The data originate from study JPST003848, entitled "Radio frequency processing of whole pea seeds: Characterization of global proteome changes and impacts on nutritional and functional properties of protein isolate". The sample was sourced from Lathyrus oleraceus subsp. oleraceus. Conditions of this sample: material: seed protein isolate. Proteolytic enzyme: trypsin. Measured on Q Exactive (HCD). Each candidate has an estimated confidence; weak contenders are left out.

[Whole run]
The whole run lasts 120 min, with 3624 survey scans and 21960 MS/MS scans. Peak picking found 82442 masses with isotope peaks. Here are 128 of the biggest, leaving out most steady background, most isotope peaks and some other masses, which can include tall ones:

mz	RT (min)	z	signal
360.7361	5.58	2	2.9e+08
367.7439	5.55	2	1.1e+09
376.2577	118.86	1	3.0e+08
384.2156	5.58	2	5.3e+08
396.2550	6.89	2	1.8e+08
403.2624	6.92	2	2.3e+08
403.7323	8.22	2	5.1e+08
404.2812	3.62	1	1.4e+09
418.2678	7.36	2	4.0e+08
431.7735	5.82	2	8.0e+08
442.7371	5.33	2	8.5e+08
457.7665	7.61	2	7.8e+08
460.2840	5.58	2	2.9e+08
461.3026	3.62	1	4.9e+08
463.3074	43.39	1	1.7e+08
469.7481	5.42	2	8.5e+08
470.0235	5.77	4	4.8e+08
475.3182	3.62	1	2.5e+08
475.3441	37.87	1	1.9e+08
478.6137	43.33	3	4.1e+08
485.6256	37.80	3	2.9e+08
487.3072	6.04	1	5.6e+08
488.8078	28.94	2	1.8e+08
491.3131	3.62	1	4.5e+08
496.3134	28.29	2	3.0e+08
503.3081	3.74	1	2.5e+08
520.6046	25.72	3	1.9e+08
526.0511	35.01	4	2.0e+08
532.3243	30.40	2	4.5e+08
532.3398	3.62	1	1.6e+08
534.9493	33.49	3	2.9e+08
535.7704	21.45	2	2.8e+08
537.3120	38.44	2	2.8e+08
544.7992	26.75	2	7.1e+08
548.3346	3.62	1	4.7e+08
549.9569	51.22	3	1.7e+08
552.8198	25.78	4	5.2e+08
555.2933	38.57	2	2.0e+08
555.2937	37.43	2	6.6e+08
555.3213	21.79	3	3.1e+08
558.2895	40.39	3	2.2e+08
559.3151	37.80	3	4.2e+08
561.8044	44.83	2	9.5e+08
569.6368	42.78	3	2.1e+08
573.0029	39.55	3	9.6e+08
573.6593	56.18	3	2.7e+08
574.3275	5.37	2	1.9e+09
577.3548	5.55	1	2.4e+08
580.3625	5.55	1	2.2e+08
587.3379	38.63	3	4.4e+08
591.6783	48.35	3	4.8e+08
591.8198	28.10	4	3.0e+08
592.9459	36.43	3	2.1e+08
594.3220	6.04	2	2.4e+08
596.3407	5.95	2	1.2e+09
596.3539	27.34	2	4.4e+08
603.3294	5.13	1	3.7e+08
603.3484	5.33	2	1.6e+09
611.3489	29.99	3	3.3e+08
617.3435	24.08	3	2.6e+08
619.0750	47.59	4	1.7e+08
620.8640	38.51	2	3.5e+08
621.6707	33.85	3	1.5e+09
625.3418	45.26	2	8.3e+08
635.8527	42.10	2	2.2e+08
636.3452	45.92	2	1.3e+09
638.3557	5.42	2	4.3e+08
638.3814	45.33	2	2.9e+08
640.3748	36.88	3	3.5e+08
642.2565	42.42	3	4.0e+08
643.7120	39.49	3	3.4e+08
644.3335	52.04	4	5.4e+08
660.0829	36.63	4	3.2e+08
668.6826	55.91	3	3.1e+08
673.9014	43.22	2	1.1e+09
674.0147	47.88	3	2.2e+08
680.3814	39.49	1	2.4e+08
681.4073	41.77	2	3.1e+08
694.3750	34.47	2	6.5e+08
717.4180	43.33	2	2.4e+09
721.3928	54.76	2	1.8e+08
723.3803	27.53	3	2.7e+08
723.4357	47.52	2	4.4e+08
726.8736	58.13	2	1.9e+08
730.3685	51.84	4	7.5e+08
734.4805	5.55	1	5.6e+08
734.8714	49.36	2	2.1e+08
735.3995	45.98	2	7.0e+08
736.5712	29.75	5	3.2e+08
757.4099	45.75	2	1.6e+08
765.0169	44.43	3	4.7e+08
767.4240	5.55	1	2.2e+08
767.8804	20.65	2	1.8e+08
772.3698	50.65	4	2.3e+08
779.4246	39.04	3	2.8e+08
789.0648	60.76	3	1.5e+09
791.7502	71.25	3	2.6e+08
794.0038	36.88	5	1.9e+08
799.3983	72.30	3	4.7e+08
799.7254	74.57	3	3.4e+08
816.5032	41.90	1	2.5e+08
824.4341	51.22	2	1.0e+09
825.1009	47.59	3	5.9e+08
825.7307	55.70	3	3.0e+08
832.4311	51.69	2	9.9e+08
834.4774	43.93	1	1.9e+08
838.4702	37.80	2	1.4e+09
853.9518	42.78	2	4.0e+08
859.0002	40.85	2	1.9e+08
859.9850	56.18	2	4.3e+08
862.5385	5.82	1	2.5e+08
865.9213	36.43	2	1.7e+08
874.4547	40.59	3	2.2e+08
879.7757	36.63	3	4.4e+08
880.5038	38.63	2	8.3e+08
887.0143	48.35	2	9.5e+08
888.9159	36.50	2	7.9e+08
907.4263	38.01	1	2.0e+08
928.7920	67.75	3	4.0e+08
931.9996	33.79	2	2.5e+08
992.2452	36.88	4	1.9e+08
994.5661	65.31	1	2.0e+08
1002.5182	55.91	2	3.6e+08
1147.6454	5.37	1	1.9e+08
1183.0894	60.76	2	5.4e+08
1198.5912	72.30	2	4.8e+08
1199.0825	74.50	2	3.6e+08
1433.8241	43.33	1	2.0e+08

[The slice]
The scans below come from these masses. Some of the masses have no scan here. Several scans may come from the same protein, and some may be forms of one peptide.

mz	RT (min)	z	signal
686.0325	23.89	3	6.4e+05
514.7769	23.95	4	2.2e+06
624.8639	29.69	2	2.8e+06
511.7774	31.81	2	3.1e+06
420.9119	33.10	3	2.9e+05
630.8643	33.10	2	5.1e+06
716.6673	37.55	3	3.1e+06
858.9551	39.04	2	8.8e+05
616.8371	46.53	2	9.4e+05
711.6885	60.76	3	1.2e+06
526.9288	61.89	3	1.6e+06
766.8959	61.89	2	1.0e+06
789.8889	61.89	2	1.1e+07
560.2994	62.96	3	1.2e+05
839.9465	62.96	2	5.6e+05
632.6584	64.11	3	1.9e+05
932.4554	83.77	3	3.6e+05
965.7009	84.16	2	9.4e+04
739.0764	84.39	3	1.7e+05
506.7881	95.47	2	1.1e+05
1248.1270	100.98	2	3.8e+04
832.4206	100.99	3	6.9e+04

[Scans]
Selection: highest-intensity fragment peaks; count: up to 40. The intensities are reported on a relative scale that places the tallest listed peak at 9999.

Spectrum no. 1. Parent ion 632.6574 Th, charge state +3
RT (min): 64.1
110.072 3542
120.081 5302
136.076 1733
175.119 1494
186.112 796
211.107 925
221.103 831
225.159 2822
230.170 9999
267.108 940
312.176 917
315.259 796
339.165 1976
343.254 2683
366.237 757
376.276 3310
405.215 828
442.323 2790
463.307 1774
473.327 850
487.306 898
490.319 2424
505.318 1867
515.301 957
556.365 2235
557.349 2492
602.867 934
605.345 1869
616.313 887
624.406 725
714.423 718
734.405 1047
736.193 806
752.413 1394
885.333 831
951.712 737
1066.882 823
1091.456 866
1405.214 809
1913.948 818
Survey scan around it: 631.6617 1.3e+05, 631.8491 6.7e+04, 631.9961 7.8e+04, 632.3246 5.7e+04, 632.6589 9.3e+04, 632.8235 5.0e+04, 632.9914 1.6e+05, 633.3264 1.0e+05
Annotated peaks: -
Candidate sequences: unassigned

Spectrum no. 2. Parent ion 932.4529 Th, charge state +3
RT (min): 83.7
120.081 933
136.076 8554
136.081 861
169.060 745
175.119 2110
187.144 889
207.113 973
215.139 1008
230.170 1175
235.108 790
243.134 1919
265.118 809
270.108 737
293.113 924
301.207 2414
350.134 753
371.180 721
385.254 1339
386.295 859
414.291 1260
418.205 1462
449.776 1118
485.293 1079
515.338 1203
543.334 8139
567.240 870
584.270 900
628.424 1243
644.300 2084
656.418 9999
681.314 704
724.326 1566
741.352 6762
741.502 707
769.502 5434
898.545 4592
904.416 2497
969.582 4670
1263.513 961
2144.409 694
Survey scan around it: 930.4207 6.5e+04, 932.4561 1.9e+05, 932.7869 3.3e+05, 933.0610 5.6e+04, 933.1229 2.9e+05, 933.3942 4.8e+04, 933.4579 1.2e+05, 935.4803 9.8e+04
Annotated peaks: 175.119 = y_1; 418.205 = y_3; 644.300 = y_5; 741.352 = y_6; 371.180 = y_6++; 904.416 = y_7; 1263.513 = y_10; 301.207 = b_1; 414.291 = b_2; 543.334 = b_3; 656.418 = b_4; 769.502 = b_5; 898.545 = b_6; 969.582 = b_7; 265.118 = y_4-H2O++; 724.326 = y_6-NH3; 386.295 = a_2; 515.338 = a_3; 628.424 = a_4; 741.502 = a_5; 187.144 = internal TL-CO; 207.113 = internal AY-CO; 215.139 = internal TL; 235.108 = internal AY; 243.134 = internal IE; 293.113 = internal YE; 350.134 = internal YEG; 567.240 = internal PPENE; 136.076 = imm(Y); 230.170 = tag ion
Candidate sequences: {"[+229.1629]-AIEILEAYEGTLEDDYPPENER": "99%"}
Source protein: Uncharacterized protein (KIW84_058243, A0A9D5AP37)

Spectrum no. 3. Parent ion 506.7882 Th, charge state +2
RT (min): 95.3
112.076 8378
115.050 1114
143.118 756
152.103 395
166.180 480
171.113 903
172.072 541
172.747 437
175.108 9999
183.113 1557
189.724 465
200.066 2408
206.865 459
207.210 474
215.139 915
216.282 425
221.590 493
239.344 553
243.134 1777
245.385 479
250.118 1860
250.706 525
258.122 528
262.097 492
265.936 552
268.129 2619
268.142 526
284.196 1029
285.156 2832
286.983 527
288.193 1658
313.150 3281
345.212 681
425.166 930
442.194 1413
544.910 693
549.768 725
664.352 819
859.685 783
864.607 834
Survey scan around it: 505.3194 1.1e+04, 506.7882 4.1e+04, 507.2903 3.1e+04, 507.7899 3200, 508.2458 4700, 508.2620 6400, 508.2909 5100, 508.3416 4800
Annotated peaks: -
Candidate sequences: unassigned

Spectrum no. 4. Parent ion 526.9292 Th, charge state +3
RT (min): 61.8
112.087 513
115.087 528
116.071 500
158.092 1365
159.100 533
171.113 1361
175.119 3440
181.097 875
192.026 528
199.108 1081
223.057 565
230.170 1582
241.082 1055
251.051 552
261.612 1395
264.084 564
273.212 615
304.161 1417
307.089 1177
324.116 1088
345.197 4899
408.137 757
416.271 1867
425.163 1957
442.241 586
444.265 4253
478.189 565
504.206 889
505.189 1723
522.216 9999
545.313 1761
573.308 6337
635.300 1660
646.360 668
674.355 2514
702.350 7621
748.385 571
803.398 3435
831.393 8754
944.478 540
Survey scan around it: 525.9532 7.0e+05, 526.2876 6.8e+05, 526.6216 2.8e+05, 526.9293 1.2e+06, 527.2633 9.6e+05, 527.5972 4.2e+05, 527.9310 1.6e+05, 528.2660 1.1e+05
Annotated peaks: 175.119 = y_1; 324.116 = y_2; 425.163 = y_3; 522.216 = y_4; 261.612 = y_4++; 635.300 = y_5; 748.385 = y_6; 345.197 = b_1; 444.265 = b_2; 573.308 = b_3; 702.350 = b_4; 831.393 = b_5; 944.478 = b_6; 158.092 = y_1-NH3; 307.089 = y_2-NH3; 408.137 = y_3-NH3; 504.206 = y_4-H2O; 505.189 = y_4-NH3; 416.271 = a_2; 545.313 = a_3; 674.355 = a_4; 803.398 = a_5; 171.113 = internal PT-CO; 181.097 = internal PT-H2O; 199.108 = internal PT; 223.057 = internal TC[+45.9877]-CO; 251.051 = internal TC[+45.9877]; 112.087 = imm(R-NH3); 230.170 = tag ion
Candidate sequences: {"[+229.1629]-DVEEEIIPTC[+45.9877]R": "90%"}
Source protein: fructokinase (KIW84_058040, A0A9D4X3X4)

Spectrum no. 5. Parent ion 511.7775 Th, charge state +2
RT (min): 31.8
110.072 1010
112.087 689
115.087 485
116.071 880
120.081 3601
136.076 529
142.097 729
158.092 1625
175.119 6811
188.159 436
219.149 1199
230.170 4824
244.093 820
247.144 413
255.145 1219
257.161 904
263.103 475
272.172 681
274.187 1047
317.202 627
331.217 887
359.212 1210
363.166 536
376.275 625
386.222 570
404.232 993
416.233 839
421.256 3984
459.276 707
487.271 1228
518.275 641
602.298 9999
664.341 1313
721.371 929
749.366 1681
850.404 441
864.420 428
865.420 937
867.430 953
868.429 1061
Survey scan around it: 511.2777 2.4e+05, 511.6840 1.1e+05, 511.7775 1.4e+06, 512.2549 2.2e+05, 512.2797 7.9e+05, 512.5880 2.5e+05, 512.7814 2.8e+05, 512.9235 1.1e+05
Annotated peaks: 175.119 = y_1; 274.187 = y_2; 421.256 = y_3; 664.341 = y_6; 359.212 = b_1; 416.233 = b_2; 487.271 = b_3; 602.298 = b_4; 749.366 = b_5; 158.092 = y_1-NH3; 257.161 = y_2-NH3; 404.232 = y_3-NH3; 518.275 = y_4-H2O; 331.217 = a_1; 459.276 = a_3; 721.371 = a_5; 219.149 = internal FV-CO; 244.093 = internal GAD; 247.144 = internal FV; 263.103 = internal DF; 112.087 = imm(R-NH3); 120.081 = imm(F); 230.170 = tag ion
Candidate sequences: {"[+229.1629]-EGADFVR": "99%"}
Source protein: UDP-arabinopyranose mutase (KIW84_036192, A0A9D4Y4X1)

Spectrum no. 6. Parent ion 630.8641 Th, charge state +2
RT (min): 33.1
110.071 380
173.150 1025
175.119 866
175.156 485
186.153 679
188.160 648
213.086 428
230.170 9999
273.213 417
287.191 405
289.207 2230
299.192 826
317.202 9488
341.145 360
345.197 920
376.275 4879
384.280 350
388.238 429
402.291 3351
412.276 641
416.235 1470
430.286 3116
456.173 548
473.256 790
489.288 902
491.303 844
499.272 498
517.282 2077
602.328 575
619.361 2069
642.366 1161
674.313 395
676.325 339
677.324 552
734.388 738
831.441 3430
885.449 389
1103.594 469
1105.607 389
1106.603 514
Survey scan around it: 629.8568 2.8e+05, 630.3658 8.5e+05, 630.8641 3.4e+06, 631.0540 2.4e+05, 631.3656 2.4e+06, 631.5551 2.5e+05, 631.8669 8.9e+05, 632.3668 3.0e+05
Annotated peaks: 376.275 = y_1; 491.303 = y_2; 619.361 = y_3; 734.388 = y_4; 831.441 = y_5; 317.202 = b_1; 430.286 = b_2; 642.366 = b_4; 885.449 = b_6; 412.276 = b_2-H2O; 289.207 = a_1; 402.291 = a_2; 213.086 = internal PD; 341.145 = internal PDQ; 456.173 = internal PDQD; 230.170 = tag ion
Candidate sequences: {"[+229.1629]-SIPDQDK[+229.1629]": "98%"}
Source protein: Glutathione S-transferase (KIW84_010133, A0A9D4YMK6)

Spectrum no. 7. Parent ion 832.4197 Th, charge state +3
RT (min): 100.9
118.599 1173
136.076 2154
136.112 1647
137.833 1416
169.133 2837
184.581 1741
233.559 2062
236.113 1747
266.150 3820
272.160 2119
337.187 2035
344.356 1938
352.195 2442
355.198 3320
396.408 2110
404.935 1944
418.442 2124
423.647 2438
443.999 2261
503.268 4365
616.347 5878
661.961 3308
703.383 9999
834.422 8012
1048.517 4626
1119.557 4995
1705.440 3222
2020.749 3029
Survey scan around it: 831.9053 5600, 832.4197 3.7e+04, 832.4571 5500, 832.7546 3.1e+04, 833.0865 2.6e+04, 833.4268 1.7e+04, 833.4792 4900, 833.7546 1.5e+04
Annotated peaks: 503.268 = b_3; 616.347 = b_4; 703.383 = b_5; 834.422 = b_6; 1048.517 = b_8; 1119.557 = b_9; 272.160 = internal SAL; 355.198 = internal PVSA; 136.076 = imm(Y)
Candidate sequences: {"[+229.1629]-TGDLSMVDAIEADGYEPVSALI": "90%"}
Source protein: ABC transporter I member 6 (KIW84_070608, A0A9D4VGH4)

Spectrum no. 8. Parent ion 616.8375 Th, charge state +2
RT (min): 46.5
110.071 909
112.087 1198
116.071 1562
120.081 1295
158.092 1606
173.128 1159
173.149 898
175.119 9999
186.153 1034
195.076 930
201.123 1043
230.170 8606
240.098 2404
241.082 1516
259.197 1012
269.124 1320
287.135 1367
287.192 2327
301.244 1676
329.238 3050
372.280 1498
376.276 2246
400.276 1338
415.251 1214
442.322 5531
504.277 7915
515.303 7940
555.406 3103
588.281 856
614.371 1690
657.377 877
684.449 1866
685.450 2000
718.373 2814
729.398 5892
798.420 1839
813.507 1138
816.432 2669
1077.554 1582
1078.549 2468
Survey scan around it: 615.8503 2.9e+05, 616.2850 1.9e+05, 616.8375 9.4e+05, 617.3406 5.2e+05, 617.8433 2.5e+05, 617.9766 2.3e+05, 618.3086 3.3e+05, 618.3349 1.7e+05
Annotated peaks: 175.119 = y_1; 504.277 = y_4; 718.373 = y_6; 287.192 = b_1; 400.276 = b_2; 515.303 = b_3; 614.371 = b_4; 729.398 = b_5; 816.432 = b_6; 158.092 = y_1-NH3; 287.135 = y_2-NH3; 798.420 = b_6-H2O; 259.197 = a_1; 372.280 = a_2; 173.128 = internal SL-CO; 201.123 = internal SL; 112.087 = imm(R-NH3); 230.170 = tag ion
Candidate sequences: {"[+229.1629]-GIDVDSLER": "99%"}
Source protein: Signal recognition particle subunit SRP72 (KIW84_072006, A0A9D4VM97)

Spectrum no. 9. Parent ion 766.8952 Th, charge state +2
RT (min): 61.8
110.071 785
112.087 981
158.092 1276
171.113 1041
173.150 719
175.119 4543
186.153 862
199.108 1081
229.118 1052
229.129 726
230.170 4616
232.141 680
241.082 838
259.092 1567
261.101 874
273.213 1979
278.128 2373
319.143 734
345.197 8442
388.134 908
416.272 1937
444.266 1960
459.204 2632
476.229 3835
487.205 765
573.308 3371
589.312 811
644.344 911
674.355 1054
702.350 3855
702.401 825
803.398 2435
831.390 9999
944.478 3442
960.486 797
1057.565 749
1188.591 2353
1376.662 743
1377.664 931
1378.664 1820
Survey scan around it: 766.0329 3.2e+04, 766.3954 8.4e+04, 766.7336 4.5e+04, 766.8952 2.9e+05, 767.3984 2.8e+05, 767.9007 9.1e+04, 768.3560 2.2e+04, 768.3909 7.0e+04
Relative to scan 4, the neutral mass is about 45.99 Da lighter. Recurring here: scan 4's b_1, b_2, b_3, b_4, b_5, b_6 and y_1. Shifted by that mass: scan 4's y_2 to 278.128, y_4 to 476.229, y_5 to 589.312, y_6 to 702.401.
Annotated peaks: 175.119 = y_1; 278.128 = y_2; 476.229 = y_4; 589.312 = y_5; 702.401 = y_6; 960.486 = y_8; 1188.591 = y_10; 345.197 = b_1; 444.266 = b_2; 573.308 = b_3; 702.350 = b_4; 831.390 = b_5; 944.478 = b_6; 1057.565 = b_7; 158.092 = y_1-NH3; 261.101 = y_2-NH3; 459.204 = y_4-NH3; 416.272 = a_2; 674.355 = a_4; 803.398 = a_5; 171.113 = internal PT-CO; 199.108 = internal PT; 229.118 = internal VE; 241.082 = internal EE-H2O; 259.092 = internal EE; 388.134 = internal EEE; 487.205 = internal VEEE; 112.087 = imm(R-NH3); 230.170 = tag ion
Candidate sequences: {"[+229.1629]-DVEEEIIPTCR": "90%"}
Source protein: fructokinase (KIW84_058040, A0A9D4X3X4)

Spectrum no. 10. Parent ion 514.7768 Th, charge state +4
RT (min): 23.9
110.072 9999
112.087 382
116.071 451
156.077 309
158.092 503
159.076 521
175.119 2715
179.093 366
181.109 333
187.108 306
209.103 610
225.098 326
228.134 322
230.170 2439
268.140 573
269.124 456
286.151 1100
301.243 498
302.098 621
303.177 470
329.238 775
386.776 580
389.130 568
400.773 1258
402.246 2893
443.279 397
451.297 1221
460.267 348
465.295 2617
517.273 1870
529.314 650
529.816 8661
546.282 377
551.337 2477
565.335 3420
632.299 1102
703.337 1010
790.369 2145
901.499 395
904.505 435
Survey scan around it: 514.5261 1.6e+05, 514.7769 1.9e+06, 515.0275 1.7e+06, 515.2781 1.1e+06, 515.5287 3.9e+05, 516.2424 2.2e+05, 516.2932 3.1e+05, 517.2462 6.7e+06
Annotated peaks: 175.119 = y_1; 303.177 = y_2; 402.246 = y_3; 517.273 = y_4; 632.299 = y_5; 703.337 = y_6; 790.369 = y_7; 329.238 = b_1; 443.279 = b_2; 400.773 = b_3++; 465.295 = b_4++; 529.816 = b_5++; 565.335 = b_6++; 158.092 = y_1-NH3; 286.151 = y_2-NH3; 301.243 = a_1; 159.076 = internal SA; 181.109 = internal AH-CO; 209.103 = internal AH; 225.098 = internal HS; 228.134 = internal VQ; 302.098 = internal ADD; 389.130 = internal SADD; 110.072 = imm(H); 112.087 = imm(R-NH3); 230.170 = tag ion
Candidate sequences: {"[+229.1629]-VNK[+229.1629]EEAHSADDVQR": "99%"}
Source protein: Uncharacterized protein (KIW84_058437, A0A9D4X7D9)

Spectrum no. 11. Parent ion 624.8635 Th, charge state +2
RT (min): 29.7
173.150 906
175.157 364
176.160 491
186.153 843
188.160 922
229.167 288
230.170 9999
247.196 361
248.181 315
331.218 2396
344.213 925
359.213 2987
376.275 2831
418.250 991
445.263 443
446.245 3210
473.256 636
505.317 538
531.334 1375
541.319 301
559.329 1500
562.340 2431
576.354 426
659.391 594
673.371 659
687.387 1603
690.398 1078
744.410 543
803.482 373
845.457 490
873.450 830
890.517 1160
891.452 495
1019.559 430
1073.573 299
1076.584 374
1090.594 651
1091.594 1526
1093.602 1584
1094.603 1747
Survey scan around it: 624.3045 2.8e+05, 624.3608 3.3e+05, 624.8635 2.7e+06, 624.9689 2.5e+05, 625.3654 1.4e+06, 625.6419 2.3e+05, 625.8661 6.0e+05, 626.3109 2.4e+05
Annotated peaks: 376.275 = y_1; 505.317 = y_2; 562.340 = y_3; 690.398 = y_4; 803.482 = y_5; 890.517 = y_6; 359.213 = b_1; 446.245 = b_2; 559.329 = b_3; 687.387 = b_4; 744.410 = b_5; 873.450 = b_6; 673.371 = y_4-NH3; 541.319 = b_3-H2O; 331.218 = a_1; 418.250 = a_2; 531.334 = a_3; 659.391 = a_4; 845.457 = a_6; 230.170 = tag ion
Candidate sequences: {"[+229.1629]-ESLQGEK[+229.1629]": "99%"}
Source protein: Proteasome subunit alpha type-6 (KIW84_060180, A0A9D4W288)

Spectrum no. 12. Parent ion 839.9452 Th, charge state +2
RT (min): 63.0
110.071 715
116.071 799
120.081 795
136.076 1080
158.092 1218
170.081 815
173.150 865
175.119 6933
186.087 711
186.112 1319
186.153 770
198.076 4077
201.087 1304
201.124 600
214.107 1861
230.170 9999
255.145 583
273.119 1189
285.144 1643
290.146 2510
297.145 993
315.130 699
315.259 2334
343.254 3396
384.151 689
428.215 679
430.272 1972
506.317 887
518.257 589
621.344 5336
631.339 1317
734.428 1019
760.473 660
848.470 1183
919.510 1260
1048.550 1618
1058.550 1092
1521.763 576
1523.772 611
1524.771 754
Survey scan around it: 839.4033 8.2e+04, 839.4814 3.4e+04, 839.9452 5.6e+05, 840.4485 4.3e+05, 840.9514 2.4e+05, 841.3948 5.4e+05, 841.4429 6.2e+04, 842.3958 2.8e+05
Annotated peaks: 175.119 = y_1; 290.146 = y_2; 518.257 = y_4; 631.339 = y_5; 1058.550 = y_9; 343.254 = b_1; 506.317 = b_2; 621.344 = b_3; 734.428 = b_4; 848.470 = b_5; 919.510 = b_6; 1048.550 = b_7; 158.092 = y_1-NH3; 273.119 = y_2-NH3; 315.259 = a_1; 186.087 = internal NA; 201.087 = internal AE; 315.130 = internal NAE; 428.215 = internal INAE; 136.076 = imm(Y); 230.170 = tag ion
Candidate sequences: {"[+229.1629]-LYDINAELVEDR": "99%"}
Source protein: Beta-adaptin-like protein (KIW84_074116, A0A9D4VQP4)

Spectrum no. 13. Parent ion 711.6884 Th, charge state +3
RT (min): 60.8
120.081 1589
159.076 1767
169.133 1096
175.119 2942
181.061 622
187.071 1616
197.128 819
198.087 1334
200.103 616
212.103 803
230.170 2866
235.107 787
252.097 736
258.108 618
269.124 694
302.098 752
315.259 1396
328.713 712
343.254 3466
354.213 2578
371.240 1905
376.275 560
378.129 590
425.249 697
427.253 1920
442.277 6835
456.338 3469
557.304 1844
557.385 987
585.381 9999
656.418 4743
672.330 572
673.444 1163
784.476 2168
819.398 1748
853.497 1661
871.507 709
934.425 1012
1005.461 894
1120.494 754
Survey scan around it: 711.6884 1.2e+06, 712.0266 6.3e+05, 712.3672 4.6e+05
Annotated peaks: 175.119 = y_1; 371.240 = y_3; 442.277 = y_4; 557.304 = y_5; 672.330 = y_6; 819.398 = y_7; 934.425 = y_8; 1005.461 = y_9; 1120.494 = y_10; 343.254 = b_1; 456.338 = b_2; 585.381 = b_3; 656.418 = b_4; 784.476 = b_5; 871.507 = b_6; 354.213 = y_3-NH3; 425.249 = y_4-NH3; 853.497 = b_6-H2O; 315.259 = a_1; 557.385 = a_3; 159.076 = internal SA; 169.133 = internal PV-CO; 187.071 = internal AD; 197.128 = internal PV; 200.103 = internal AQ; 258.108 = internal AAD; 302.098 = internal DAD; 378.129 = internal DFD; 120.081 = imm(F); 230.170 = tag ion
Candidate sequences: {"[+229.1629]-ILEAQSAADADFDDAPVR": "90%"}
Source protein: Transmembrane protein (KIW84_072066, A0A9D4VL80)

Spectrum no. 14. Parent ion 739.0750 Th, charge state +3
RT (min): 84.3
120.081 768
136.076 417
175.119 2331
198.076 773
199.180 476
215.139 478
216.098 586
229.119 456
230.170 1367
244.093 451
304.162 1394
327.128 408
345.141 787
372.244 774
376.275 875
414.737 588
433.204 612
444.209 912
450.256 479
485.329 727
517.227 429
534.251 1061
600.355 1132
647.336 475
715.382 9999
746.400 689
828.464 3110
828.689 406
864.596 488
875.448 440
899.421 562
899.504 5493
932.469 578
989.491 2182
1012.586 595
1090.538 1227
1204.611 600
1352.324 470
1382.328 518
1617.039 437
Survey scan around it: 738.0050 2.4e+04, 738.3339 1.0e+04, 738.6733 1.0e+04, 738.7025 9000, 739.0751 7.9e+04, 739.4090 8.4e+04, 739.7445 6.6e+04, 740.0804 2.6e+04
Annotated peaks: 175.119 = y_1; 304.162 = y_2; 433.204 = y_3; 534.251 = y_4; 647.336 = y_5; 746.400 = y_6; 875.448 = y_7; 932.469 = y_8; 989.491 = y_9; 1090.538 = y_10; 372.244 = b_2; 485.329 = b_3; 600.355 = b_4; 715.382 = b_5; 828.464 = b_6; 899.504 = b_7; 1012.586 = b_8; 517.227 = y_4-NH3; 215.139 = internal LT; 216.098 = internal TGG; 229.119 = internal LD; 244.093 = internal GGE; 345.141 = internal TGGE; 230.170 = tag ion
Candidate sequences: {"[+229.1629]-AALDDLAILTGGEVITEER": "99%"}
Source protein: Chaperonin CPN60-like 2, mitochondrial (KIW84_045874, A0A9D5AXS5)

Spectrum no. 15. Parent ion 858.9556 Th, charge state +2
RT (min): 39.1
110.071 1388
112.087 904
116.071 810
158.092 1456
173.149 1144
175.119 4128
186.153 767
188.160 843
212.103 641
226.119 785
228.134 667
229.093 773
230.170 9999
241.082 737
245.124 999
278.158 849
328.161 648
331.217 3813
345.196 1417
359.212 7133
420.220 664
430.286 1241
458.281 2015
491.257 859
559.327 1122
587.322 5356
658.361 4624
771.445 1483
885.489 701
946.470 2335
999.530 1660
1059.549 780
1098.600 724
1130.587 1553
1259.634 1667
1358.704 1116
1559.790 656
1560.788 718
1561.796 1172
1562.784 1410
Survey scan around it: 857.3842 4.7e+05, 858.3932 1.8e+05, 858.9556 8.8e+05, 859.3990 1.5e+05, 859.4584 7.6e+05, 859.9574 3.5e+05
Annotated peaks: 175.119 = y_1; 420.220 = y_4; 491.257 = y_5; 946.470 = y_10; 1059.549 = y_11; 1130.587 = y_12; 1259.634 = y_13; 1358.704 = y_14; 359.212 = b_1; 458.281 = b_2; 587.322 = b_3; 658.361 = b_4; 771.445 = b_5; 885.489 = b_7; 999.530 = b_8; 1098.600 = b_9; 158.092 = y_1-NH3; 245.124 = y_2-NH3; 331.217 = a_1; 430.286 = a_2; 559.327 = a_3; 228.134 = internal VQ; 229.093 = internal GGN; 328.161 = internal GGNV; 112.087 = imm(R-NH3); 230.170 = tag ion
Candidate sequences: {"[+229.1629]-EVEAIGGNVQASASR": "99%"}
Source protein: Complex III subunit II (KIW84_070535, A0A9D4VI25)

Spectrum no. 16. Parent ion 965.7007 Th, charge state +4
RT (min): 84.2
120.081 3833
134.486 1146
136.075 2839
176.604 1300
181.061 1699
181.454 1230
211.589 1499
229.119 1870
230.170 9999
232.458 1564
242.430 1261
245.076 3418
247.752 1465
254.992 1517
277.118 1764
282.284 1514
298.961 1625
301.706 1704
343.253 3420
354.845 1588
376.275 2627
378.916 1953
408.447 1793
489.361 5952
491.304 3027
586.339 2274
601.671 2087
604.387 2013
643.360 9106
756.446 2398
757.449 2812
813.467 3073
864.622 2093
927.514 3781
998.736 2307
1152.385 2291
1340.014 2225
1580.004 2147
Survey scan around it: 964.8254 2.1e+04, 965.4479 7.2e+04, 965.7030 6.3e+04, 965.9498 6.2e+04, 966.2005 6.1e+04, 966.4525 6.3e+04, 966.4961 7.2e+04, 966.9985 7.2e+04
Annotated peaks: 489.361 = y_2; 604.387 = y_3; 343.253 = b_1; 586.339 = b_3; 643.360 = b_4; 756.446 = b_5; 813.467 = b_6; 927.514 = b_8; 120.081 = imm(F); 136.075 = imm(Y); 230.170 = tag ion; 757.449 = b_5 M+1
Candidate sequences: {"[+229.1629]-LNEGIGGGLDEEDDGDGNDYIEFEDEDIDK[+229.1629]I picked at isotope +1": "85%"}
Source protein: Eukaryotic translation initiation factor 4C (KIW84_045381, A0A9D4XNP3)

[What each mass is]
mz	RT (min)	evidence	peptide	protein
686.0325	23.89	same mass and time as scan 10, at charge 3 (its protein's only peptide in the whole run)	[+229.1629]-VNK[+229.1629]EEAHSADDVQR	Uncharacterized protein (A0A9D4X7D9) (rests on one peptide)
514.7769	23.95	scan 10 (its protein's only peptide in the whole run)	[+229.1629]-VNK[+229.1629]EEAHSADDVQR	Uncharacterized protein (A0A9D4X7D9) (rests on one peptide)
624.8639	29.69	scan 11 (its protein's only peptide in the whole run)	[+229.1629]-ESLQGEK[+229.1629]	Proteasome subunit alpha type-6 (A0A9D4W288) (rests on one peptide)
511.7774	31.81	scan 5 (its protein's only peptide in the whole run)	[+229.1629]-EGADFVR	UDP-arabinopyranose mutase (A0A9D4Y4X1) (rests on one peptide)
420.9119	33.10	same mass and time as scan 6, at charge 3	[+229.1629]-SIPDQDK[+229.1629]	Glutathione S-transferase (A0A9D4YMK6)
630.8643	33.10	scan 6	[+229.1629]-SIPDQDK[+229.1629]	Glutathione S-transferase (A0A9D4YMK6)
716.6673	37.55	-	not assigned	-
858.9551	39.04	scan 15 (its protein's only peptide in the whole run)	[+229.1629]-EVEAIGGNVQASASR	Complex III subunit II (A0A9D4VI25) (rests on one peptide)
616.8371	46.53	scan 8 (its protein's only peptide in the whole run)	[+229.1629]-GIDVDSLER	Signal recognition particle subunit SRP72 (A0A9D4VM97) (rests on one peptide)
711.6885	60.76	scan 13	[+229.1629]-ILEAQSAADADFDDAPVR	Transmembrane protein (A0A9D4VL80)
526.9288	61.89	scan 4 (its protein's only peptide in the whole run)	[+229.1629]-DVEEEIIPTC[+45.9877]R	fructokinase (A0A9D4X3X4) (rests on one peptide)
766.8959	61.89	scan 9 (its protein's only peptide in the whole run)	[+229.1629]-DVEEEIIPTCR	fructokinase (A0A9D4X3X4) (rests on one peptide)
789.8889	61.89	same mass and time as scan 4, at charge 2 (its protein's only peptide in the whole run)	[+229.1629]-DVEEEIIPTC[+45.9877]R	fructokinase (A0A9D4X3X4) (rests on one peptide)
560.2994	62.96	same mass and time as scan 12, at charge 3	[+229.1629]-LYDINAELVEDR	Beta-adaptin-like protein (A0A9D4VQP4)
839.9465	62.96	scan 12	[+229.1629]-LYDINAELVEDR	Beta-adaptin-like protein (A0A9D4VQP4)
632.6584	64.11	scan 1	not assigned	-
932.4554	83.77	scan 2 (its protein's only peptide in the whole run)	[+229.1629]-AIEILEAYEGTLEDDYPPENER	Uncharacterized protein (A0A9D5AP37) (rests on one peptide)
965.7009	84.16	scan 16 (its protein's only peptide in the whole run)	[+229.1629]-LNEGIGGGLDEEDDGDGNDYIEFEDEDIDK[+229.1629]I picked at isotope +1	Eukaryotic translation initiation factor 4C (A0A9D4XNP3) (rests on one peptide)
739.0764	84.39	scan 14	[+229.1629]-AALDDLAILTGGEVITEER	Chaperonin CPN60-like 2, mitochondrial (A0A9D5AXS5)
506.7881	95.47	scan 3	not assigned	-
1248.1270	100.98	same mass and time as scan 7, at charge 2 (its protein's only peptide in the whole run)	[+229.1629]-TGDLSMVDAIEADGYEPVSALI	ABC transporter I member 6 (A0A9D4VGH4) (rests on one peptide)
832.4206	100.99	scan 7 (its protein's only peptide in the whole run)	[+229.1629]-TGDLSMVDAIEADGYEPVSALI	ABC transporter I member 6 (A0A9D4VGH4) (rests on one peptide)